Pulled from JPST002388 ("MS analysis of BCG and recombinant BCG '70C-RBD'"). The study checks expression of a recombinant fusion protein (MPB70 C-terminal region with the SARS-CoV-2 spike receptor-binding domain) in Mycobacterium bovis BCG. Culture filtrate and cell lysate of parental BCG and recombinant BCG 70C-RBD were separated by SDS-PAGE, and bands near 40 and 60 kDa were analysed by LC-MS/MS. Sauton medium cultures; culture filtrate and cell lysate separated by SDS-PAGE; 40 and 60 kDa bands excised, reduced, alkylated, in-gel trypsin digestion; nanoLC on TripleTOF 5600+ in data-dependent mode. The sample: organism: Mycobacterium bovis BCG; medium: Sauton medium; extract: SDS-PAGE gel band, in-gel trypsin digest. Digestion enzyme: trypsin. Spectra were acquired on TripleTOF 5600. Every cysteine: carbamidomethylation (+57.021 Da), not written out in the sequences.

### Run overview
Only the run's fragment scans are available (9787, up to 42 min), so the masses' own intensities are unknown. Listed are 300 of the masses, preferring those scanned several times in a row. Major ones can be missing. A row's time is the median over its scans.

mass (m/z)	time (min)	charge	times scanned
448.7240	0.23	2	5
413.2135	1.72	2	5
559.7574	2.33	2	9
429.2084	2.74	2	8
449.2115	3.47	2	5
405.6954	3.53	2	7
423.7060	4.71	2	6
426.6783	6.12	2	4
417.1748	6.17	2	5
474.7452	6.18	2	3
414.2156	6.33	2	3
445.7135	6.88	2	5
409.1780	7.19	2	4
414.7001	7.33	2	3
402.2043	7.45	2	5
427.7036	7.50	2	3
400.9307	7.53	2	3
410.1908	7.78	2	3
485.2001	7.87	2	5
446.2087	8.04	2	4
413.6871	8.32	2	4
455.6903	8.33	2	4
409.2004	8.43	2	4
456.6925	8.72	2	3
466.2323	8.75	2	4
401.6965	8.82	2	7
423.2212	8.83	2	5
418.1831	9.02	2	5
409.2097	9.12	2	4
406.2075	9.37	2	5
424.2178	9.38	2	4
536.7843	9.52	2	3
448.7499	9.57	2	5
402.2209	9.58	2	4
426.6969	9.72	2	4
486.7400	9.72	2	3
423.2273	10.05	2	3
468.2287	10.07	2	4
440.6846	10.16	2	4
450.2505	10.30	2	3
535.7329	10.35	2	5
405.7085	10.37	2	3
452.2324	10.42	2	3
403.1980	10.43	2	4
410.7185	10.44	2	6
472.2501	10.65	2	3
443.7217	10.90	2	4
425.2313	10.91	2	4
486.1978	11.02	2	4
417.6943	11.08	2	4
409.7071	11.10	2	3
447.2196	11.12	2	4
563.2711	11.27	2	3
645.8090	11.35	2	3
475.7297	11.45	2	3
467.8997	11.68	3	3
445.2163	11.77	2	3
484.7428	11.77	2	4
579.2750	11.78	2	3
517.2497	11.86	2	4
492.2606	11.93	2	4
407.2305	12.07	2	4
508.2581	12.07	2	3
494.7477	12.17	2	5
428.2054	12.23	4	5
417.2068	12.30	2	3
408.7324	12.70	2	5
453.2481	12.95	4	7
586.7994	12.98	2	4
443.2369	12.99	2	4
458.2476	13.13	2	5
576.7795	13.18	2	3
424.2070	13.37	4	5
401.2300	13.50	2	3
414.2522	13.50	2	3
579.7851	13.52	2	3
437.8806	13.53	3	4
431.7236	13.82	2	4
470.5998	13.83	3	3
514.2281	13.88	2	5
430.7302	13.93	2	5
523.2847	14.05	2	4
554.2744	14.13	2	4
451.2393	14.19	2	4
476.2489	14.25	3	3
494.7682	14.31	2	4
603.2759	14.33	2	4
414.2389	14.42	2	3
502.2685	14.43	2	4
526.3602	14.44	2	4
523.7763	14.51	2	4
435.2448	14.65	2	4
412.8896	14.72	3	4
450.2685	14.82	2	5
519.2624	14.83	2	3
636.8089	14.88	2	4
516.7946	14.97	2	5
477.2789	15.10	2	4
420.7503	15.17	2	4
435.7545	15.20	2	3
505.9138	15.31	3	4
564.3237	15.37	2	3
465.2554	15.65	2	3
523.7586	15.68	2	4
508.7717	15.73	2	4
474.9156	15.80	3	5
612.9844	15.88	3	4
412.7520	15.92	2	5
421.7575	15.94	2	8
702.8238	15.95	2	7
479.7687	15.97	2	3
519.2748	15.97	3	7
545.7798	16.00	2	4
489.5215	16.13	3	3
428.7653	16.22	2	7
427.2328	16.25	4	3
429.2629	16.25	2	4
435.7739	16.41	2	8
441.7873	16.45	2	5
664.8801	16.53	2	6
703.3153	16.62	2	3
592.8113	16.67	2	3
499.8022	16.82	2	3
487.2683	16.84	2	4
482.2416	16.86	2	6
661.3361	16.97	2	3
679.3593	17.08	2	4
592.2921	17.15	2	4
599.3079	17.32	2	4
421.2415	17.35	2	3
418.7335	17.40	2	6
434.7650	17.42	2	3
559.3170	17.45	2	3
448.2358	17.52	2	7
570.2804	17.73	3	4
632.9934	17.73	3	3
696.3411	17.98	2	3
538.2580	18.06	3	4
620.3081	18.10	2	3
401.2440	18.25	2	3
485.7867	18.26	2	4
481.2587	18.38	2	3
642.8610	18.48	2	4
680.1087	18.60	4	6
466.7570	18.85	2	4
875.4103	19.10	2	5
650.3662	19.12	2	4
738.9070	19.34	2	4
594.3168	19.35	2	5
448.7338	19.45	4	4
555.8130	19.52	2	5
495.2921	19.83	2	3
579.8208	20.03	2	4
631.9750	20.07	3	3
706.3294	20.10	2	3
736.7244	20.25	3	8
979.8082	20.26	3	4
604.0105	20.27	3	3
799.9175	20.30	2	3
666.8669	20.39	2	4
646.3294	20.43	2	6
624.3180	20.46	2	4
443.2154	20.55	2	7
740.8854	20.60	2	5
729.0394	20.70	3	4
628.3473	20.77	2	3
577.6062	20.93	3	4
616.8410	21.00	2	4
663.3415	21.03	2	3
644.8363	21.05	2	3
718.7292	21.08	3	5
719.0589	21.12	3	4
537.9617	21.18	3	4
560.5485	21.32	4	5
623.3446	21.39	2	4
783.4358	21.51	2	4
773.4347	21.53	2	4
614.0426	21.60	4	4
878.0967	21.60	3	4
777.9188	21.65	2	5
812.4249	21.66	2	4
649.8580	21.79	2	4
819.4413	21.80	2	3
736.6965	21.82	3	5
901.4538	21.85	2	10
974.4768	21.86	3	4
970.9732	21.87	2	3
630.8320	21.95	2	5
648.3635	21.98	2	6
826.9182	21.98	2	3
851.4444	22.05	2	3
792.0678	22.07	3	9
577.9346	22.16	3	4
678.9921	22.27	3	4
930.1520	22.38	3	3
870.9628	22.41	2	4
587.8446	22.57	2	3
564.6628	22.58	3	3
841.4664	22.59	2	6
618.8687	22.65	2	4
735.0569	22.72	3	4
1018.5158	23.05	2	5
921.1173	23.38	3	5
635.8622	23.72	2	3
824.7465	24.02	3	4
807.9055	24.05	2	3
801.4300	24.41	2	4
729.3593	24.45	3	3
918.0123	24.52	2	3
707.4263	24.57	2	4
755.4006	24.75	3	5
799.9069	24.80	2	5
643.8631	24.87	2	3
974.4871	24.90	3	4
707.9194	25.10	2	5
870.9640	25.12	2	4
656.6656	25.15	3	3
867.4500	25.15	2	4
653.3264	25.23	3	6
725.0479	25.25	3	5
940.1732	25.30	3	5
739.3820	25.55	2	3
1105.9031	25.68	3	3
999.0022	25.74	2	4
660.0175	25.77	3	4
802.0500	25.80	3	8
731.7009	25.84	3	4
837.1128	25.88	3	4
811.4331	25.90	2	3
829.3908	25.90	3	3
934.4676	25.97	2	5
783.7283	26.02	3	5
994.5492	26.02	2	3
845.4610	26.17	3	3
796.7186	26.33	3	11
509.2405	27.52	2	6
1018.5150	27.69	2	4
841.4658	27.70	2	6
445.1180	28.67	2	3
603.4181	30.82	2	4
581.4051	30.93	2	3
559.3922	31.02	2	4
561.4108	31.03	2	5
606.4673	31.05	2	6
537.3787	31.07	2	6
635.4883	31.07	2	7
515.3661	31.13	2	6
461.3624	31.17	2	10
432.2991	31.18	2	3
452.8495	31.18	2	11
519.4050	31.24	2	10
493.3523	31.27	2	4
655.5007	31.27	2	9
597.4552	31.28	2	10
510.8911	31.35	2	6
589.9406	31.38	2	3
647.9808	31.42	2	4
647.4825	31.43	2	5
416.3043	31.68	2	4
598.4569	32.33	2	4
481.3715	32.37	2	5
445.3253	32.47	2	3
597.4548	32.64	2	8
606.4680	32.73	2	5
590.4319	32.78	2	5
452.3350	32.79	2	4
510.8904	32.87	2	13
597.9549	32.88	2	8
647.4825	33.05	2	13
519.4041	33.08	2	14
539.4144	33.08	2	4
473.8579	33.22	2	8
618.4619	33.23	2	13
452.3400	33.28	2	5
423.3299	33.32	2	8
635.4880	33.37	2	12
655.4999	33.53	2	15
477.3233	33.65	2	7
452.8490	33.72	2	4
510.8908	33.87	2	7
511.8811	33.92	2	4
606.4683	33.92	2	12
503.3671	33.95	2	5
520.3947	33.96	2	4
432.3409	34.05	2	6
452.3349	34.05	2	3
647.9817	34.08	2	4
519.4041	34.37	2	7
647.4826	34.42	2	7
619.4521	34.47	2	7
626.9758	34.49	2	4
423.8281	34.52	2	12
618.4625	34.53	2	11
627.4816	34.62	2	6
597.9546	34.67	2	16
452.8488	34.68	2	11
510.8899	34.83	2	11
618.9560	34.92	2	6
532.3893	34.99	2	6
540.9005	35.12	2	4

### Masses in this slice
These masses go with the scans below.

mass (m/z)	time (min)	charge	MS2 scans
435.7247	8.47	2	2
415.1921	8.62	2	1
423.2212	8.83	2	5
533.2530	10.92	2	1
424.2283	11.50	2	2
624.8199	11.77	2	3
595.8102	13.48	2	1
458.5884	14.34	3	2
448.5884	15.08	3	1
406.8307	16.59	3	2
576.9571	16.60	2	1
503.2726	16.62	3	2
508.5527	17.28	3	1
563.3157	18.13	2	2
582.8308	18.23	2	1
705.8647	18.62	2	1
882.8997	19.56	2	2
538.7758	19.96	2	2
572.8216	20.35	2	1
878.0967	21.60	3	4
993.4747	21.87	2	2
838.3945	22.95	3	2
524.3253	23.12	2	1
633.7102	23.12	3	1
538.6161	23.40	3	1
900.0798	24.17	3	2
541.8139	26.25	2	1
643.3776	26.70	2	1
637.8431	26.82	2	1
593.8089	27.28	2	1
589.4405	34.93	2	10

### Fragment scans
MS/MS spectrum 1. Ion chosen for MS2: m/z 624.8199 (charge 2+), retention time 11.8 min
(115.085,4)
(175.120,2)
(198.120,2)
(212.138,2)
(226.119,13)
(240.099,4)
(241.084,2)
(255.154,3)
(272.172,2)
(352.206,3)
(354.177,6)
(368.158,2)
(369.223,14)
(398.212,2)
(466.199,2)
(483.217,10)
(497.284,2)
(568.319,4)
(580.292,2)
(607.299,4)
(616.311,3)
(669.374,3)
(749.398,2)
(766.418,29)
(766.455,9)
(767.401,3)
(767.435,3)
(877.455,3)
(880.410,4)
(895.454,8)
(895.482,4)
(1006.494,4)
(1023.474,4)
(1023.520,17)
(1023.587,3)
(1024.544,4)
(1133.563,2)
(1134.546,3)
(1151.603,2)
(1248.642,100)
Leading candidate: PQQEPTAQPPR
Match probability: 99%
Other contenders: nothing close
Marked peaks: y1+ 175.120, a2+ 198.120, b2+ 226.119, y2+ 272.172, y3-NH3+ 352.206, b3+ 354.177, y3+ 369.223, b4-NH3+ 466.199, b4+ 483.217, y4+ 497.284, y5+ 568.319, parent-NH3++ 616.311, y6+ 669.374, y7-NH3+ 749.398, y7+ 766.418, y8-H2O+ 877.455, b8+ 880.410, y8+ 895.454, y9-NH3+ 1006.494, y9+ 1023.520, y10-H2O+ 1133.563, y10-NH3+ 1134.546, y10+ 1151.603, parent+ 1248.642

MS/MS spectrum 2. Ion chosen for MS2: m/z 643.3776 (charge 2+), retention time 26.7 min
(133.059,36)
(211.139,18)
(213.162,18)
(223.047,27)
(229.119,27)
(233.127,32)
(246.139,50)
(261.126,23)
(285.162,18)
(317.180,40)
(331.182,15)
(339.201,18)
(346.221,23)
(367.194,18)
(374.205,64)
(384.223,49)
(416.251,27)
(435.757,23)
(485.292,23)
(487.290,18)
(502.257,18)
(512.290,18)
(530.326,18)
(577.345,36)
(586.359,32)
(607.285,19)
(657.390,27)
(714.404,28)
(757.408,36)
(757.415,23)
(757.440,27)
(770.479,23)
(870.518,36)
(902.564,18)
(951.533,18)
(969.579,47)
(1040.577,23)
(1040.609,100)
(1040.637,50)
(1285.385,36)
Leading candidate: QVGVPYILVALN
Match probability: 99%
Other contenders: nothing close
Marked peaks: y1+ 133.059, int(LV) 213.162, y2-NH3+ 229.119, int(PY-CO) 233.127, y2+ 246.139, int(PY) 261.126, b3+ 285.162, y3+ 317.180, b4-NH3+ 367.194, int(PYI) 374.205, b4+ 384.223, y4+ 416.251, int(PYIL) 487.290, y5-NH3+ 512.290, int(PYILV) 586.359, int(PYILVA) 657.390, b7+ 757.415, b8+ 870.518, y8+ 902.564, b9-H2O+ 951.533, b9+ 969.579, b10+ 1040.609

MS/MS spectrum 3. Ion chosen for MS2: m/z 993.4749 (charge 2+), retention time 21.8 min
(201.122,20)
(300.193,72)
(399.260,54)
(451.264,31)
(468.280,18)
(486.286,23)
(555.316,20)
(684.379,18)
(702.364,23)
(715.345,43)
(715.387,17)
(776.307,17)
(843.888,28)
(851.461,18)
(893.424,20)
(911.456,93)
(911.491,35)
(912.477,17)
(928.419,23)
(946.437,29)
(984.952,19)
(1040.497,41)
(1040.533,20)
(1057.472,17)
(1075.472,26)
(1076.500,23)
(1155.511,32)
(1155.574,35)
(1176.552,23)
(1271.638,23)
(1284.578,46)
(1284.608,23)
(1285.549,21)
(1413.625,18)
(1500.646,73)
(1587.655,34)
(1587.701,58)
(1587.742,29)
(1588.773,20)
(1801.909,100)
Leading candidate: SLVVSSEEDEPVTM[Dioxidation]YLR
Match probability: 85%
Other contenders: nothing close
Marked peaks: b2+ 201.122, b3+ 300.193, b4+ 399.260, y3+ 451.264, b5-H2O+ 468.280, b5+ 486.286, b6-H2O+ 555.316, b7+ 702.364, y5+ 715.345, y14++ 843.888, y15++ 893.424, y7+ 911.456, b9-H2O+ 928.419, b9+ 946.437, parent-NH3++ 984.952, y8+ 1040.497, b10-H2O+ 1057.472, b10+ 1075.472, y9+ 1155.511, y10+ 1284.578, y11+ 1413.625, y12+ 1500.646, y13+ 1587.701

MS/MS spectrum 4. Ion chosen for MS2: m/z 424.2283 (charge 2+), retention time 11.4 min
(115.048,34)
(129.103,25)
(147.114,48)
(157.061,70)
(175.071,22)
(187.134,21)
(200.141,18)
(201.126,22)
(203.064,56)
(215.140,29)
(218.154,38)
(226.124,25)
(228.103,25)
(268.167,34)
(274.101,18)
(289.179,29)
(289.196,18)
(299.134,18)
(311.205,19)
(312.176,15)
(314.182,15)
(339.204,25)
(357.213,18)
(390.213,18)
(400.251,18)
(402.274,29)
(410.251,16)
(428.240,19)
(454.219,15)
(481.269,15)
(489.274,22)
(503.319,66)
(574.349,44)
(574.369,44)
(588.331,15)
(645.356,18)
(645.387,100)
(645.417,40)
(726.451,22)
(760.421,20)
Leading candidate: SDAATLAAK
Match probability: 99%
Other contenders: nothing close
Marked peaks: y1-H2O+ 129.103, y1+ 147.114, a2+ 175.071, y2-H2O+ 200.141, y2-NH3+ 201.126, b2+ 203.064, int(TL) 215.140, y2+ 218.154, b3+ 274.101, y3+ 289.179, int(AATL) 357.213, y4+ 402.274, y5+ 503.319, y6+ 574.349, y7+ 645.387, y8+ 760.421

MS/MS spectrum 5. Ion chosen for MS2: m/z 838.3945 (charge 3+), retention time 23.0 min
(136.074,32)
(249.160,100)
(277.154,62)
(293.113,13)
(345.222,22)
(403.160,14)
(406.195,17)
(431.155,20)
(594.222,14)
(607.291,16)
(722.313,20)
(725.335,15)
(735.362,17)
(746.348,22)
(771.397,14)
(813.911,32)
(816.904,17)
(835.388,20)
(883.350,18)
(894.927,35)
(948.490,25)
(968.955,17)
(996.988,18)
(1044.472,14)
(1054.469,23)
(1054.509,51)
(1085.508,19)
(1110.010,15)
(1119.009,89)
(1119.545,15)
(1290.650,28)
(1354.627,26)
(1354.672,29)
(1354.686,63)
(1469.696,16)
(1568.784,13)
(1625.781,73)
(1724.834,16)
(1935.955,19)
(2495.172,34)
Leading candidate: LYEN[Deamidated]GFYGVDPATHLIDM[Oxidation]DAVR
Match probability: 95%
Other contenders: nothing close
Marked peaks: Imm-Y 136.074, a2+ 249.160, b2+ 277.154, int(YE) 293.113, y3+ 345.222, b3+ 406.195, y5+ 607.291, y6+ 722.313, b6+ 725.335, y13++ 735.362, y20+++ 746.348, y7-CH4SO+ 771.397, y7+ 835.388, y16++ 894.927, y8+ 948.490, y18++ 996.988, b9+ 1044.472, y19++ 1054.509, y9+ 1085.508, y20-H2O++ 1110.010, y20++ 1119.009, y12+ 1354.672, y13+ 1469.696, y14+ 1568.784, y15+ 1625.781, y16-CH4SO+ 1724.834, y17+ 1935.955

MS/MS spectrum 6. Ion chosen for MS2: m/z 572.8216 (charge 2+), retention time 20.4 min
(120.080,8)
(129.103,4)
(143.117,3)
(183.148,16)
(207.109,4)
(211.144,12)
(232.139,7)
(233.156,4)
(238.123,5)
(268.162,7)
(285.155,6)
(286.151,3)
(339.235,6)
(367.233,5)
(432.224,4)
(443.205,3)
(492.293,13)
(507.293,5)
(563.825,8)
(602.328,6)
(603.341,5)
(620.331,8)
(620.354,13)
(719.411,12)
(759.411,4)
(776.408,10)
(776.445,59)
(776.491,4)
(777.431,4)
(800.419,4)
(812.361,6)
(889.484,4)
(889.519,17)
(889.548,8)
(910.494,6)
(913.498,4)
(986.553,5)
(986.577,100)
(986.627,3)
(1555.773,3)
Leading candidate: GTPLGVQFIGR
Match probability: 90%
Other contenders: nothing close
Marked peaks: Imm-F 120.080, int(PL-CO) 183.148, int(PL) 211.144, y2+ 232.139, b3-H2O+ 238.123, int(PLG) 268.162, int(GVQ) 285.155, int(PLGV) 367.233, int(GVQF) 432.224, y4+ 492.293, b6-H2O+ 507.293, parent-H2O++ 563.825, y5-NH3+ 603.341, y5+ 620.354, y6+ 719.411, y7-NH3+ 759.411, y7+ 776.445, b8+ 800.419, y8+ 889.519, b9+ 913.498, y9+ 986.577

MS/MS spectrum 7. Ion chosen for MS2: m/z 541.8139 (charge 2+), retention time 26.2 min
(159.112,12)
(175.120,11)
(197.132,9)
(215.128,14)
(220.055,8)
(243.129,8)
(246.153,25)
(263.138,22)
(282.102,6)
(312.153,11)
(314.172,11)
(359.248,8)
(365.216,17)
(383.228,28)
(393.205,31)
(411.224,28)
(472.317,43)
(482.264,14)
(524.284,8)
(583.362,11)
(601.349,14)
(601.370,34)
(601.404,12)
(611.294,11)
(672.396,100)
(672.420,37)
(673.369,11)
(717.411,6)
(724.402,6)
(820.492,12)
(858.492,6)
Leading candidate: [Gln->pyro-Glu]-QISVAELLAR
Match probability: 99%
Other contenders: nothing close
Marked peaks: y1+ 175.120, a2+ 197.132, int(EL) 243.129, y2+ 246.153, b3+ 312.153, int(AEL) 314.172, y3+ 359.248, a4+ 383.228, b4-H2O+ 393.205, b4+ 411.224, y4+ 472.317, b5+ 482.264, y5-H2O+ 583.362, y5+ 601.370, b6+ 611.294, y6+ 672.396, b7+ 724.402, y8+ 858.492

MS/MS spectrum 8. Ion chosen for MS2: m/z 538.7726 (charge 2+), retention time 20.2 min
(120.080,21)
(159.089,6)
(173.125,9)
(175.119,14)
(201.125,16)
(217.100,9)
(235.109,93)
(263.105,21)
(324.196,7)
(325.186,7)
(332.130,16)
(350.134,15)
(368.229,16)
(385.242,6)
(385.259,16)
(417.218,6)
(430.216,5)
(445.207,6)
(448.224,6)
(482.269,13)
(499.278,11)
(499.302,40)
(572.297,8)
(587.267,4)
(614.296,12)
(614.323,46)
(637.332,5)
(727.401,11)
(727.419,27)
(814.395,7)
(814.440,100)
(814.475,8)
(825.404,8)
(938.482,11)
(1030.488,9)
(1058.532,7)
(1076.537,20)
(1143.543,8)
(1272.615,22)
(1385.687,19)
Leading candidate: DFSLDNPIR
Match probability: 99%
Other contenders: nothing close
Marked peaks: Imm-F 120.080, int(SL-CO) 173.125, y1+ 175.119, int(SL) 201.125, a2+ 235.109, b2+ 263.105, int(NPI) 325.186, b3-H2O+ 332.130, b3+ 350.134, y3-NH3+ 368.229, y3+ 385.259, b4-H2O+ 445.207, y4-NH3+ 482.269, y4+ 499.302, y5+ 614.323, y6+ 727.401, y7+ 814.440, parent+ 1076.537

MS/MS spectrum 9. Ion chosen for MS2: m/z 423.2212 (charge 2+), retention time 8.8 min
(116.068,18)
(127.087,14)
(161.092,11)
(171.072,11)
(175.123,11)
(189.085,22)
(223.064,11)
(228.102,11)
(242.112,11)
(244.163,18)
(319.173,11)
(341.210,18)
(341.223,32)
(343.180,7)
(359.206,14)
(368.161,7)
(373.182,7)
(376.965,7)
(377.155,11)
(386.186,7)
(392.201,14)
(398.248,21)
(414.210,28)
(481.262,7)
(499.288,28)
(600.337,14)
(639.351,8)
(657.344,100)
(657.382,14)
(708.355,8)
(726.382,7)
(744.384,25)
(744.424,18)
Leading candidate: TSGTTGPPK
Match probability: 99%
Other contenders: nothing close
Marked peaks: a2+ 161.092, b2-H2O+ 171.072, b2+ 189.085, b3-H2O+ 228.102, y2+ 244.163, y3+ 341.223, y4+ 398.248, parent-H2O++ 414.210, y5-H2O+ 481.262, y5+ 499.288, y6+ 600.337, y7-H2O+ 639.351, y7+ 657.344, y8-H2O+ 726.382, y8+ 744.384

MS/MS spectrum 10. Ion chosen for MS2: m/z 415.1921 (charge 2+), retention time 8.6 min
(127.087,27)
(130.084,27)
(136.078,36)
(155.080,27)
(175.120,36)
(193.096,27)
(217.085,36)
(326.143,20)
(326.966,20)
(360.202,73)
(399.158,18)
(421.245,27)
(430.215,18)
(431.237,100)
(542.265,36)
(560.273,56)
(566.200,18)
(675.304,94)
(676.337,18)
Leading candidate: GPDEANAR
Match probability: 99%
Other contenders: nothing close
Marked peaks: a2+ 127.087, b2+ 155.080, y1+ 175.120, y3+ 360.202, b4+ 399.158, y4+ 431.237, y5-H2O+ 542.265, y5+ 560.273, b6-H2O+ 566.200, y6+ 675.304

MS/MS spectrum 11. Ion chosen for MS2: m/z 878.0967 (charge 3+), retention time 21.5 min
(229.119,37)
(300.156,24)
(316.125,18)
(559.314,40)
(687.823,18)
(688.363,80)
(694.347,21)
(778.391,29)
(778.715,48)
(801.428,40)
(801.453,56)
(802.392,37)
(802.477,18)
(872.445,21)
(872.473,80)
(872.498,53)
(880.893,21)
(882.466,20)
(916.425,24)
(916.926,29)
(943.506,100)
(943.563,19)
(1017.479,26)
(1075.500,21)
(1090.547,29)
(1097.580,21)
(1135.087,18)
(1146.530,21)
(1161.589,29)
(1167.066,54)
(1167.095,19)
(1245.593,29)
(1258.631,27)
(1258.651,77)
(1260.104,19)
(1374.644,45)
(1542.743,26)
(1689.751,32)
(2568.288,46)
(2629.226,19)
Leading candidate: IDAPYM[Oxidation]RPGLDEPAM[Oxidation]AALEAEALR
Match probability: 99%
Other contenders: nothing close
Marked peaks: b2+ 229.119, b3+ 300.156, y5+ 559.314, b12++ 687.823, y6+ 688.363, y13++ 694.347, y21+++ 778.391, y21+++ iso1 778.715, y7+ 801.453, y8+ 872.473, b16++ 880.893, b17++ 916.425, b17++ iso1 916.926, y9+ 943.506, b9+ 1017.479, y10+ 1090.547, y11+ 1161.589, y21++ 1167.066, b11+ 1245.593, y12+ 1258.651, y23++ 1260.104, b12+ 1374.644, b14+ 1542.743, b15+ 1689.751

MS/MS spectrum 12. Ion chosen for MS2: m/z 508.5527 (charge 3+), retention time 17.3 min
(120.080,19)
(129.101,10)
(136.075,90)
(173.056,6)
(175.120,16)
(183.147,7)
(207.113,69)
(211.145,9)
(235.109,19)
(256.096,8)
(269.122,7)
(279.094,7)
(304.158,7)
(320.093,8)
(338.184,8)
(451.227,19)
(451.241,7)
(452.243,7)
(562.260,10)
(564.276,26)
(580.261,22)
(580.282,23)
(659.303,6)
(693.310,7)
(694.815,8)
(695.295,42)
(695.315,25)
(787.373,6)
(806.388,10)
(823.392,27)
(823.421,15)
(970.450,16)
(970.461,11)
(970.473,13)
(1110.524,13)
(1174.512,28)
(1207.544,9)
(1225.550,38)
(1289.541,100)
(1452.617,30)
Leading candidate: AYDGM[Oxidation]FKDEFER
Match probability: 99%
Other contenders: nothing close
Marked peaks: Imm-F 120.080, Imm-Y 136.075, int(DG) 173.056, y1+ 175.120, a2+ 207.113, b2+ 235.109, int(YD) 279.094, y2+ 304.158, int(DGM[Oxidation]) 320.093, y3+ 451.227, y4-H2O+ 562.260, y4+ 580.282, y5+ 695.295, y6+ 823.392, y7+ 970.461, y9-CH4SO+ 1110.524, y9+ 1174.512, y10-CH4SO+ 1225.550, y10+ 1289.541, y11+ 1452.617

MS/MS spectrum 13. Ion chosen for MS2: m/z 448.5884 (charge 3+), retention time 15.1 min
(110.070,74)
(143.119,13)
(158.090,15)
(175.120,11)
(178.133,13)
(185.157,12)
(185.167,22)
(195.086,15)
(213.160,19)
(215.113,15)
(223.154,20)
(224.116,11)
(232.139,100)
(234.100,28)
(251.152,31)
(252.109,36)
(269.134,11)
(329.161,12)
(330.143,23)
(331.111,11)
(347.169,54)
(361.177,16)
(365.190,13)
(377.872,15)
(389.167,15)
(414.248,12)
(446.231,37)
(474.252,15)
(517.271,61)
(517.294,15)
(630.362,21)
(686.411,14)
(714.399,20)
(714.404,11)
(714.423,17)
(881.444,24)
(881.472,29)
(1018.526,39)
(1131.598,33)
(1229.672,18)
Leading candidate: LVLHGGHIAVN[Deamidated]GR
Match probability: 99%
Other contenders: nothing close
Marked peaks: Imm-H 110.070, y1-NH3+ 158.090, y1+ 175.120, a2+ 185.167, int(HG) 195.086, b2+ 213.160, y2-NH3+ 215.113, b4-H2O++ 223.154, y2+ 232.139, int(LH) 251.152, int(HGG) 252.109, y3-H2O+ 329.161, y3-NH3+ 330.143, y3+ 347.169, int(LHGG) 365.190, y11+++ 377.872, int(HGGH) 389.167, b8++ 414.248, y4+ 446.231, y5+ 517.271, y6+ 630.362, a7+ 686.411, b7+ 714.404, y9+ 881.472, y10+ 1018.526, y11+ 1131.598

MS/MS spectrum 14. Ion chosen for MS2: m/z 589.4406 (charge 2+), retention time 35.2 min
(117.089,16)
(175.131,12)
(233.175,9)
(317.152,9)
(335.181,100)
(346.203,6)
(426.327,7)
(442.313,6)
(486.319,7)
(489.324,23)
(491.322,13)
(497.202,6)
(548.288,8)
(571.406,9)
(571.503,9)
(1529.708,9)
Leading candidate: unknown

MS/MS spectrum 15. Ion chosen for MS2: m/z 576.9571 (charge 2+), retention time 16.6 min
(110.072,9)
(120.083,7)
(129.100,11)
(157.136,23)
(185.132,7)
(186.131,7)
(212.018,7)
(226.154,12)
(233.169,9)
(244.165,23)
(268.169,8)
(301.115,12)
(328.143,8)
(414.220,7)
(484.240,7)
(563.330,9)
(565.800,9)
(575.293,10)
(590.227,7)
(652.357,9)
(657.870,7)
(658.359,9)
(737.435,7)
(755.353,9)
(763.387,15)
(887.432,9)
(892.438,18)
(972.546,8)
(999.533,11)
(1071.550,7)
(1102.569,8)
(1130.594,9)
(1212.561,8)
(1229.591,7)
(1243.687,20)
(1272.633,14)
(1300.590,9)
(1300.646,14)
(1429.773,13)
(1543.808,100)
Leading candidate: not identified

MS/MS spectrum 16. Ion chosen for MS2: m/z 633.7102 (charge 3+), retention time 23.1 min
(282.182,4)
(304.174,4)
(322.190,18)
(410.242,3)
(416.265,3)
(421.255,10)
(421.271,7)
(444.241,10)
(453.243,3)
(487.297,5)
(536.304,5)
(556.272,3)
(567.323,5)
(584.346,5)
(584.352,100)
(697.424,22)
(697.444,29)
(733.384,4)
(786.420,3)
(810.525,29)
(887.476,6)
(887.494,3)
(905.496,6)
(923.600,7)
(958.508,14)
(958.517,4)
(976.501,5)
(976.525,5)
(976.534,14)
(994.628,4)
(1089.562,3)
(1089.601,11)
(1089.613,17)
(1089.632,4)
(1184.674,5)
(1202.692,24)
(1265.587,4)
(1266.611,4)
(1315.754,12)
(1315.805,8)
Leading candidate: ALHVPAGSATALLLPALQR
Match probability: 99%
Other contenders: nothing close
Marked peaks: int(LPA) 282.182, b3-H2O+ 304.174, b3+ 322.190, int(PALQ) 410.242, y3+ 416.265, b4+ 421.255, b10-H2O++ 444.241, b10++ 453.243, y4+ 487.297, b12-H2O++ 536.304, y5-NH3+ 567.323, y5+ 584.352, y6+ 697.444, b8+ 733.384, b9-H2O+ 786.420, y7+ 810.525, b10-H2O+ 887.476, b10+ 905.496, y8+ 923.600, b11-H2O+ 958.508, b11+ 976.525, y9+ 994.628, b12+ 1089.601, b13-H2O+ 1184.674, b13+ 1202.692, b14+ 1315.754

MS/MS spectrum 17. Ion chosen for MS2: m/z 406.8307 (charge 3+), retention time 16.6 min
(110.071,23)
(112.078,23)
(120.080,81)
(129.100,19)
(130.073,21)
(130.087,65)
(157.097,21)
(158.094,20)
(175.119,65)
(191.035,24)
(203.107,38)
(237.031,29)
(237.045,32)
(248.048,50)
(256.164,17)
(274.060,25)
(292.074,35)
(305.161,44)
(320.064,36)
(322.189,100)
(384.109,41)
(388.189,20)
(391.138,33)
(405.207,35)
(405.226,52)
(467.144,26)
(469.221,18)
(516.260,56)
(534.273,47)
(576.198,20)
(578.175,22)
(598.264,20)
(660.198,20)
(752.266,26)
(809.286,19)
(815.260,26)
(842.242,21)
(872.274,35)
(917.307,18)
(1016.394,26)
Leading candidate: unknown

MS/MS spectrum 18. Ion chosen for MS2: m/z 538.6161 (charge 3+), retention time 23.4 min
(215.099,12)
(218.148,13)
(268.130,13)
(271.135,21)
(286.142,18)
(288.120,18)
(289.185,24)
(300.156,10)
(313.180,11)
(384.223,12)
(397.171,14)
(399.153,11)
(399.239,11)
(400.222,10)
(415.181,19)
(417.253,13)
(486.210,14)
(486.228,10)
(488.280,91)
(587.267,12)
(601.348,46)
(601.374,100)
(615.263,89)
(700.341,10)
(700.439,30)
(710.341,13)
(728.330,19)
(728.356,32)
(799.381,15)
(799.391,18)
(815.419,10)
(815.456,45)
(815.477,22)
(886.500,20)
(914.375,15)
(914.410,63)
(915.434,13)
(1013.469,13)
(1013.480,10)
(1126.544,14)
Leading candidate: PTSEAELADVIAQAAK
Match probability: 99%
Other contenders: nothing close
Marked peaks: int(DV) 215.099, y2+ 218.148, b3-H2O+ 268.130, int(AQA) 271.135, b3+ 286.142, int(SEA) 288.120, y3+ 289.185, int(LAD) 300.156, int(IAQA) 384.223, b4-H2O+ 397.171, y8-H2O++ 399.239, y4-NH3+ 400.222, b4+ 415.181, y4+ 417.253, b5+ 486.228, y5+ 488.280, a6+ 587.267, y6+ 601.374, b6+ 615.263, a7+ 700.341, y7+ 700.439, b7-H2O+ 710.341, b7+ 728.356, b8+ 799.381, y8+ 815.456, y9+ 886.500, b9+ 914.410, b10+ 1013.480, b11+ 1126.544

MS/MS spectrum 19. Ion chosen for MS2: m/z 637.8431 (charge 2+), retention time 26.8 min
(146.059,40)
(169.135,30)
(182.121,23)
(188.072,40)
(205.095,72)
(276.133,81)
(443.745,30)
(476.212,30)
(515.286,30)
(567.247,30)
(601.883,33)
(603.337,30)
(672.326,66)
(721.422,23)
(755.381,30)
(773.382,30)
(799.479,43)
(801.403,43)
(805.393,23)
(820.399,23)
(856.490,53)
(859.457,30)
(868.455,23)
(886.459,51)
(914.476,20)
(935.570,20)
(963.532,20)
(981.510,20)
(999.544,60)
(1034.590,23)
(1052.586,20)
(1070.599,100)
Leading candidate: GM[Oxidation]LTGPVTILAW
Match probability: 99%
Other contenders: nothing close
Marked peaks: y1+ 205.095, y2+ 276.133, b5+ 476.212, y5+ 603.337, b7+ 672.326, b8-H2O+ 755.381, b8+ 773.382, y7+ 799.479, y8+ 856.490, b9-H2O+ 868.455, b9+ 886.459, b10-H2O+ 981.510, b10+ 999.544, b11-H2O+ 1052.586, b11+ 1070.599

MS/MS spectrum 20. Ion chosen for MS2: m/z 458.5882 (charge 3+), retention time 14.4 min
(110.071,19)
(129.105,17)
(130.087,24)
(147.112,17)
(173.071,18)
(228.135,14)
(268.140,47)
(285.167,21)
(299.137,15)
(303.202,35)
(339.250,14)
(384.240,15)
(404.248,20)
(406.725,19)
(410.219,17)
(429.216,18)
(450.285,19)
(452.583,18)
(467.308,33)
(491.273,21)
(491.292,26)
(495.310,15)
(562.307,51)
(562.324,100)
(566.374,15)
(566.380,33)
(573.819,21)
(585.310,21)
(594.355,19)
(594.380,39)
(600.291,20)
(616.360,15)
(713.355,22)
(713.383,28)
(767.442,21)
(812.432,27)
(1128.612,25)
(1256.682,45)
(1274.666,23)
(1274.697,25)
Leading candidate: VQRPLW[Dioxidation]ASTGVK
Match probability: 90%
Other contenders: nothing close
Marked peaks: y1-H2O+ 129.105, y1-NH3+ 130.087, y1+ 147.112, b2+ 228.135, int(QR) 285.167, y3+ 303.202, b3+ 384.240, y4+ 404.248, b6++ 406.725, int(PLW[Dioxidation]) 429.216, parent-H2O+++ 452.583, y5+ 491.273, int(QRPL) 495.310, y6+ 562.324, a5+ 566.380, y10++ 573.819, int(RPLW[Dioxidation]) 585.310, b5+ 594.380, b6+ 812.432, b10+ 1128.612, y11-H2O+ 1256.682, y11+ 1274.697

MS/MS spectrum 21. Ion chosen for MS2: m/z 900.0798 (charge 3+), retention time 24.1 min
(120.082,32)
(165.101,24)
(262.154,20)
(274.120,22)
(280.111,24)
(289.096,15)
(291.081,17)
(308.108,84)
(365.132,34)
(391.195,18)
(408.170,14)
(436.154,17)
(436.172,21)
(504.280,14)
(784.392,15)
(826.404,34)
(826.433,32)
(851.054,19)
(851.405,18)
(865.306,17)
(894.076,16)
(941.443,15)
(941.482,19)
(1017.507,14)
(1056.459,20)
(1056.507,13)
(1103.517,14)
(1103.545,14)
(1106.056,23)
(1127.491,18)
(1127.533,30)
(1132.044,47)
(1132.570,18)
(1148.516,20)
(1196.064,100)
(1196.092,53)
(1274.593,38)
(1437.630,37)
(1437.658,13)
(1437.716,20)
Leading candidate: FCGAGGDAELLGLYFADDGQHLESR
Match probability: 99%
Other contenders: nothing close
Marked peaks: Imm-F 120.082, y2+ 262.154, a2+ 280.111, int(CGA) 289.096, b2+ 308.108, b3+ 365.132, y3+ 391.195, a4+ 408.170, b4+ 436.172, y4+ 504.280, y7+ 826.404, y24+++ 851.054, b9+ 865.306, parent-H2O+++ 894.076, y8+ 941.443, y18++ 1017.507, y9+ 1056.459, y20++ 1103.517, y10+ 1127.491, y21++ 1132.044, b12+ 1148.516, y23++ 1196.064, y11+ 1274.593, y12+ 1437.630

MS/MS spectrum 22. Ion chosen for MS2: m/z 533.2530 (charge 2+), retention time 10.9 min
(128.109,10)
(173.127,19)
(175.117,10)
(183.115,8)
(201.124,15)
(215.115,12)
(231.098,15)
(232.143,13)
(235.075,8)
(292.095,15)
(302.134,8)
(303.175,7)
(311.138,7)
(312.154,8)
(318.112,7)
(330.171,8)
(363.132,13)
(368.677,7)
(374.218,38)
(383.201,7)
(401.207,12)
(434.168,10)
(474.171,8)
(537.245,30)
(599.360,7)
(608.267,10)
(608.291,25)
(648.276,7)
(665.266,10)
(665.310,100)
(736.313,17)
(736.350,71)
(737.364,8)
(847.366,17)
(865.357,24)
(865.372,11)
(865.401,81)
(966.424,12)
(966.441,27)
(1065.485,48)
Leading candidate: VTEAGAM[Dioxidation]AAGR
Match probability: 90%
Other contenders: nothing close
Marked peaks: a2+ 173.127, y1+ 175.117, b2-H2O+ 183.115, b2+ 201.124, y2-NH3+ 215.115, int(TE) 231.098, y2+ 232.143, int(AM[Dioxidation]) 235.075, int(GAM[Dioxidation]) 292.095, int(TEA) 302.134, y3+ 303.175, b3-H2O+ 312.154, b3+ 330.171, int(AGAM[Dioxidation]) 363.132, y8++ 368.677, y4+ 374.218, b4-H2O+ 383.201, b4+ 401.207, y5+ 537.245, y6+ 608.291, y7-NH3+ 648.276, y7+ 665.310, y8+ 736.350, y8+ iso1 737.364, y9-H2O+ 847.366, y9+ 865.372, y10+ 966.424

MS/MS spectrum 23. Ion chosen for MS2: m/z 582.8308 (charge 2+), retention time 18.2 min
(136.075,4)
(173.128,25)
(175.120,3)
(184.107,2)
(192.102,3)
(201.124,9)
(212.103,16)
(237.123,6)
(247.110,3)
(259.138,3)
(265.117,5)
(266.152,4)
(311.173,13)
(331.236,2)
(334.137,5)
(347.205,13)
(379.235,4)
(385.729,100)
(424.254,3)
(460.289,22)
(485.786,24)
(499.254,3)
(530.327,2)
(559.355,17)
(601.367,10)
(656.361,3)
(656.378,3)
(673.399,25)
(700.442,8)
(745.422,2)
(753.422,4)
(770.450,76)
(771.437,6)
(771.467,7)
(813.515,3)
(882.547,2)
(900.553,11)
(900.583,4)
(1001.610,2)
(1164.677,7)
Leading candidate: YTSLVAAQLAK
Match probability: 90%
Other contenders: nothing close
Marked peaks: Imm-Y 136.075, y2-NH3+ 201.124, a2+ 237.123, b2-H2O+ 247.110, b2+ 265.117, y3+ 331.236, b3-H2O+ 334.137, y5+ 530.327, y6+ 601.367, y7+ 700.442, y8+ 813.515, y9-H2O+ 882.547, y9+ 900.553, y10+ 1001.610, parent+ 1164.677

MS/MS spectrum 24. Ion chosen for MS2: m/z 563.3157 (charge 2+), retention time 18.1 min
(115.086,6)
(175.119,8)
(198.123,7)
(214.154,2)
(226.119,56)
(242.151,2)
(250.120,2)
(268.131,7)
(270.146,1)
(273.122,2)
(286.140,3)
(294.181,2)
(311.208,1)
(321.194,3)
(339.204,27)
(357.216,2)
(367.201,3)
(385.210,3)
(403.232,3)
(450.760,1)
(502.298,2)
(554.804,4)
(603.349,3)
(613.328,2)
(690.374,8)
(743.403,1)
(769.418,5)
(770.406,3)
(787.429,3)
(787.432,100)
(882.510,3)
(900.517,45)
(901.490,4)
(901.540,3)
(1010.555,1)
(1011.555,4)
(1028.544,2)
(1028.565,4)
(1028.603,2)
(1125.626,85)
Leading candidate: PQLPSTVLDR
Match probability: 99%
Other contenders: nothing close
Marked peaks: y1+ 175.119, a2+ 198.123, int(QL-CO) 214.154, b2+ 226.119, int(QL) 242.151, int(PST-H2O) 268.131, y2-NH3+ 273.122, int(PST) 286.140, a3+ 311.208, b3-H2O+ 321.194, b3+ 339.204, int(PSTV) 385.210, y3+ 403.232, y8++ 450.760, y4+ 502.298, parent-NH3++ 554.804, y5+ 603.349, int(PSTVLD) 613.328, y6+ 690.374, y7-H2O+ 769.418, y7-NH3+ 770.406, y7+ 787.432, y8-H2O+ 882.510, y8+ 900.517, y9-H2O+ 1010.555, y9-NH3+ 1011.555, y9+ 1028.565, parent+ 1125.626

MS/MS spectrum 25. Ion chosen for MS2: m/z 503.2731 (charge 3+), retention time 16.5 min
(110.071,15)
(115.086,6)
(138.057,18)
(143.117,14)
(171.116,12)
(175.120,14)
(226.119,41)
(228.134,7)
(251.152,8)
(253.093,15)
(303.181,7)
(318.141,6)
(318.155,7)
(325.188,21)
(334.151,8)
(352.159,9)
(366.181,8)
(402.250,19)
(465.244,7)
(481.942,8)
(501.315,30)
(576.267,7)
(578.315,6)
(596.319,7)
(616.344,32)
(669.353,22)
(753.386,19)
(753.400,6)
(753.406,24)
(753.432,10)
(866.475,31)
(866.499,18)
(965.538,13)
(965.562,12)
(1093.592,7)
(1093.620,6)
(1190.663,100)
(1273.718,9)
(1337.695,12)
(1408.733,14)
Leading candidate: VAM[Oxidation]PQVLHDVVQR
Match probability: 99%
Other contenders: nothing close
Marked peaks: Imm-H 110.071, a2+ 143.117, b2+ 171.116, y1+ 175.120, int(PQ) 226.119, int(QV) 228.134, y4++ 251.152, int(HD) 253.093, y2+ 303.181, b3+ 318.155, int(PQV) 325.188, int(HDV) 352.159, int(LHD) 366.181, y3+ 402.250, int(VLHD) 465.244, parent-CH4SO+++ 481.942, y4+ 501.315, y5+ 616.344, y11++ 669.353, y6+ 753.400, y7+ 866.475, y8+ 965.562, y9+ 1093.620, y10+ 1190.663, y11-CH4SO+ 1273.718, y11+ 1337.695, y12+ 1408.733

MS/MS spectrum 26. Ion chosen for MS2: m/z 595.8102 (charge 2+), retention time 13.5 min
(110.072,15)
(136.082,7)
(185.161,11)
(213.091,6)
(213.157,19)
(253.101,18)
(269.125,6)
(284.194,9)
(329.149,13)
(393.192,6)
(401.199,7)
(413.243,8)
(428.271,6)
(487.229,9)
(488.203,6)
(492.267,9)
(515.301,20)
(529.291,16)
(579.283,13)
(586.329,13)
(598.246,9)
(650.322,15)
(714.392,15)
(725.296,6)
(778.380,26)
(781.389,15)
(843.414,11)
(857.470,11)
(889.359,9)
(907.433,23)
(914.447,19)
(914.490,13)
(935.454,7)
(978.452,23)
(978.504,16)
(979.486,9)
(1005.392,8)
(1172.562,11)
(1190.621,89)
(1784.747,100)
Leading candidate: LVAEQASVAM[Oxidation]R
Match probability: 99%
Other contenders: nothing close
Marked peaks: a2+ 185.161, b2+ 213.157, b3+ 284.194, y3+ 393.192, b4+ 413.243, y4+ 492.267, y5+ 579.283, y6-CH4SO+ 586.329, y6+ 650.322, y7-CH4SO+ 714.392, y7+ 778.380, b8-NH3+ 781.389, y8-CH4SO+ 843.414, y8+ 907.433, y9+ 978.452, parent+ 1190.621

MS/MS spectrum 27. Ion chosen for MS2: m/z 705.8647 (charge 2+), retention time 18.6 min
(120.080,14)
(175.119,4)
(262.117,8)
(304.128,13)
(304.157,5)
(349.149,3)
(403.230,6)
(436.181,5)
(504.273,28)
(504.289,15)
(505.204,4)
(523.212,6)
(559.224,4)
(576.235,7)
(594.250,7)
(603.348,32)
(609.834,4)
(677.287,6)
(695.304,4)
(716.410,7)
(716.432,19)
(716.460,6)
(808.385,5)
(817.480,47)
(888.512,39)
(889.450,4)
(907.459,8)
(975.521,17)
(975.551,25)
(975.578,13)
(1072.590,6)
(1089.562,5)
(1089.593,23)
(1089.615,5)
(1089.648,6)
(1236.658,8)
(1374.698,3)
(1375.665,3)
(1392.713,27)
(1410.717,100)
Leading candidate: SSFNSATLVTVER
Match probability: 99%
Other contenders: nothing close
Marked peaks: Imm-F 120.080, y1+ 175.119, int(FN) 262.117, b3-H2O+ 304.128, y2+ 304.157, int(SFN) 349.149, y3+ 403.230, b4+ 436.181, y4+ 504.273, b5-H2O+ 505.204, b5+ 523.212, b6-H2O+ 576.235, b6+ 594.250, y5+ 603.348, y11-H2O++ 609.834, b7-H2O+ 677.287, b7+ 695.304, y6+ 716.432, b8+ 808.385, y7+ 817.480, y8+ 888.512, b9-H2O+ 889.450, b9+ 907.459, y9+ 975.551, y10-NH3+ 1072.590, b11-H2O+ 1089.562, y10+ 1089.593, parent+ 1410.717

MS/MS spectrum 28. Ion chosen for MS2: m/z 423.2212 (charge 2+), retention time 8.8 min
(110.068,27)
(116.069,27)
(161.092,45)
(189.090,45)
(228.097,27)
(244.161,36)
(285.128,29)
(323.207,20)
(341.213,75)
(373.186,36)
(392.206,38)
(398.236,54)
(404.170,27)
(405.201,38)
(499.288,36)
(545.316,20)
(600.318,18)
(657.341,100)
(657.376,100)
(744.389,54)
The same precursor as scan 9 and at about the same time. The peaks in common include that scan's b2+, y2+, y5+, y7+ and y8+.
Leading candidate: TSGTTGPPK
Match probability: 99%
Other contenders: nothing close
Marked peaks: a2+ 161.092, b2+ 189.090, b3-H2O+ 228.097, y2+ 244.161, y3-H2O+ 323.207, y3+ 341.213, y4+ 398.236, y5+ 499.288, y6+ 600.318, y7+ 657.341, y8+ 744.389

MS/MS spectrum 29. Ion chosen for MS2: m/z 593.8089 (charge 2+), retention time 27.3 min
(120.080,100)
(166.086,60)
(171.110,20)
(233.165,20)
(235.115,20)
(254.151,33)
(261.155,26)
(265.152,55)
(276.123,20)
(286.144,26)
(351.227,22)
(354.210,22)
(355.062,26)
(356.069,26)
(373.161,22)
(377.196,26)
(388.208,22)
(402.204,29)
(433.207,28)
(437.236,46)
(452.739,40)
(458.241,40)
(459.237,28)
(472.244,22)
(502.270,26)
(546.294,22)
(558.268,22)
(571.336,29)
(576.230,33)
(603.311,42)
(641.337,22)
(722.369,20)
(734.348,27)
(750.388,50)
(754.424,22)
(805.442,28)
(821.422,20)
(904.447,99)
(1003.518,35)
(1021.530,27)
Leading candidate: VADFLGFATVF
Match probability: 99%
Other contenders: nothing close
Marked peaks: Imm-F 120.080, y1+ 166.086, b2+ 171.110, int(FL-CO) 233.165, int(FL) 261.155, y2+ 265.152, b3+ 286.144, b4+ 433.207, y4+ 437.236, b5+ 546.294, b6+ 603.311, y6+ 641.337, b7+ 750.388, y7+ 754.424, b8+ 821.422, b9-H2O+ 904.447, b10-H2O+ 1003.518, b10+ 1021.530

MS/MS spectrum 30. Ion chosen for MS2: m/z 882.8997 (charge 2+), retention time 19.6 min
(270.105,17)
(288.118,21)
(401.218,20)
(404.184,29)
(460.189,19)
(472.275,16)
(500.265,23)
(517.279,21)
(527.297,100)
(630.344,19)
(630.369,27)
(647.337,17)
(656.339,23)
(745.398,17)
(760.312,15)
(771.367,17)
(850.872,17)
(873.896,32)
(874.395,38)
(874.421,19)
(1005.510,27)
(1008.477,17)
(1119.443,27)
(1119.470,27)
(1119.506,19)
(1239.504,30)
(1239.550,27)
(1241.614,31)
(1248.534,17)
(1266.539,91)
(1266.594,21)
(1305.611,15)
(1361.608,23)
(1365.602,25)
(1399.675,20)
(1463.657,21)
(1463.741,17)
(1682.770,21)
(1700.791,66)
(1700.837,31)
Leading candidate: GPM[Oxidation]GTGQDM[Oxidation]LDLLGGDR
Match probability: 90%
Other contenders: nothing close
Marked peaks: y4+ 404.184, b5+ 460.189, y5-NH3+ 500.265, y5+ 517.279, y6+ 630.369, y7+ 745.398, b8+ 760.312, parent-H2O++ 873.896, parent-NH3++ 874.395, y9+ 1005.510, y12-CH4SO+ 1241.614, b12+ 1248.534, y12+ 1305.611, b13+ 1361.608, y14-CH4SO+ 1399.675, y14+ 1463.657

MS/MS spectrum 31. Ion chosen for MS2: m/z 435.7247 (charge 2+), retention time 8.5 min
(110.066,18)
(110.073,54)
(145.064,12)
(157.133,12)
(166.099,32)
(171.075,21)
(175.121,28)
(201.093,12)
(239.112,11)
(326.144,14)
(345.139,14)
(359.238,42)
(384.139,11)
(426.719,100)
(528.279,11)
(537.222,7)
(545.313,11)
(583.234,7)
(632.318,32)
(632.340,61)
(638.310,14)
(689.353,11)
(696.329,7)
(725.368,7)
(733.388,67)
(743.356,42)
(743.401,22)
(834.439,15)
Leading candidate: HTSGEAIR
Match probability: 99%
Other contenders: nothing close
Marked peaks: Imm-H 110.073, int(SG) 145.064, y1+ 175.121, b2+ 239.112, b3+ 326.144, int(SGEA) 345.139, y3+ 359.238, parent-H2O++ 426.719, y5-NH3+ 528.279, y5+ 545.313, b6+ 583.234, y6+ 632.340, b7+ 696.329, y7+ 733.388

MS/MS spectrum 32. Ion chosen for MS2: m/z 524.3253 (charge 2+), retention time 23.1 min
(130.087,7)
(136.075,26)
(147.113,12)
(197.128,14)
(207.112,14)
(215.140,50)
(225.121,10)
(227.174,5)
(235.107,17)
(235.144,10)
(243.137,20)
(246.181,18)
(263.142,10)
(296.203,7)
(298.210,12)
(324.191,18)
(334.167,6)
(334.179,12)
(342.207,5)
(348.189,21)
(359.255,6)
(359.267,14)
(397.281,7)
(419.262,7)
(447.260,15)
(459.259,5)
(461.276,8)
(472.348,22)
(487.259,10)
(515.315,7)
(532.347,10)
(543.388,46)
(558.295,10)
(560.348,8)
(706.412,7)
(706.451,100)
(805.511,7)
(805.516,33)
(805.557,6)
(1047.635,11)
Leading candidate: ELVYALLVK
Match probability: 99%
Other contenders: nothing close
Marked peaks: y1-NH3+ 130.087, Imm-Y 136.075, y1+ 147.113, int(YA-CO) 207.112, a2+ 215.140, b2-H2O+ 225.121, int(LL) 227.174, int(YA) 235.107, int(VY-CO) 235.144, b2+ 243.137, y2+ 246.181, int(VY) 263.142, int(ALL) 298.210, b3-H2O+ 324.191, int(VYA) 334.179, b3+ 342.207, int(YAL) 348.189, y3+ 359.267, int(ALLV) 397.281, int(LVYA) 447.260, int(YALL) 461.276, y4+ 472.348, b4-H2O+ 487.259, parent-H2O++ 515.315, y5+ 543.388, b5-H2O+ 558.295, y6+ 706.451, y7+ 805.516, parent+ 1047.635

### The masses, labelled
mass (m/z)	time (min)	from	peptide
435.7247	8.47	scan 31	HTSGEAIR
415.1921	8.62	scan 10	GPDEANAR
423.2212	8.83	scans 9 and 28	TSGTTGPPK
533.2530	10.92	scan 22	VTEAGAM[Dioxidation]AAGR
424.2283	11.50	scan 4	SDAATLAAK
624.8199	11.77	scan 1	PQQEPTAQPPR
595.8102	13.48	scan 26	LVAEQASVAM[Oxidation]R
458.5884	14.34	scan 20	VQRPLW[Dioxidation]ASTGVK
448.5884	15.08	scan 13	LVLHGGHIAVN[Deamidated]GR
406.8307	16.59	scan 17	unassigned
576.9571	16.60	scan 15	unassigned
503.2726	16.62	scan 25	VAM[Oxidation]PQVLHDVVQR
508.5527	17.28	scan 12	AYDGM[Oxidation]FKDEFER
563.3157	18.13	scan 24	PQLPSTVLDR
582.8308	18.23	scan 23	YTSLVAAQLAK
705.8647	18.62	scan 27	SSFNSATLVTVER
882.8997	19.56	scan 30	GPM[Oxidation]GTGQDM[Oxidation]LDLLGGDR
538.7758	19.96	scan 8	DFSLDNPIR
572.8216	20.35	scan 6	GTPLGVQFIGR
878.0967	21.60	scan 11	IDAPYM[Oxidation]RPGLDEPAM[Oxidation]AALEAEALR
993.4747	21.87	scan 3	SLVVSSEEDEPVTM[Dioxidation]YLR
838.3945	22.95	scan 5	LYEN[Deamidated]GFYGVDPATHLIDM[Oxidation]DAVR
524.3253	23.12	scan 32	ELVYALLVK
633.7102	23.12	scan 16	ALHVPAGSATALLLPALQR
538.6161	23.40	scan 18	PTSEAELADVIAQAAK
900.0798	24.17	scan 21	FCGAGGDAELLGLYFADDGQHLESR
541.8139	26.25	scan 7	[Gln->pyro-Glu]-QISVAELLAR
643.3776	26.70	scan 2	QVGVPYILVALN
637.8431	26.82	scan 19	GM[Oxidation]LTGPVTILAW
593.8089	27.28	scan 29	VADFLGFATVF
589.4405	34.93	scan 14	unassigned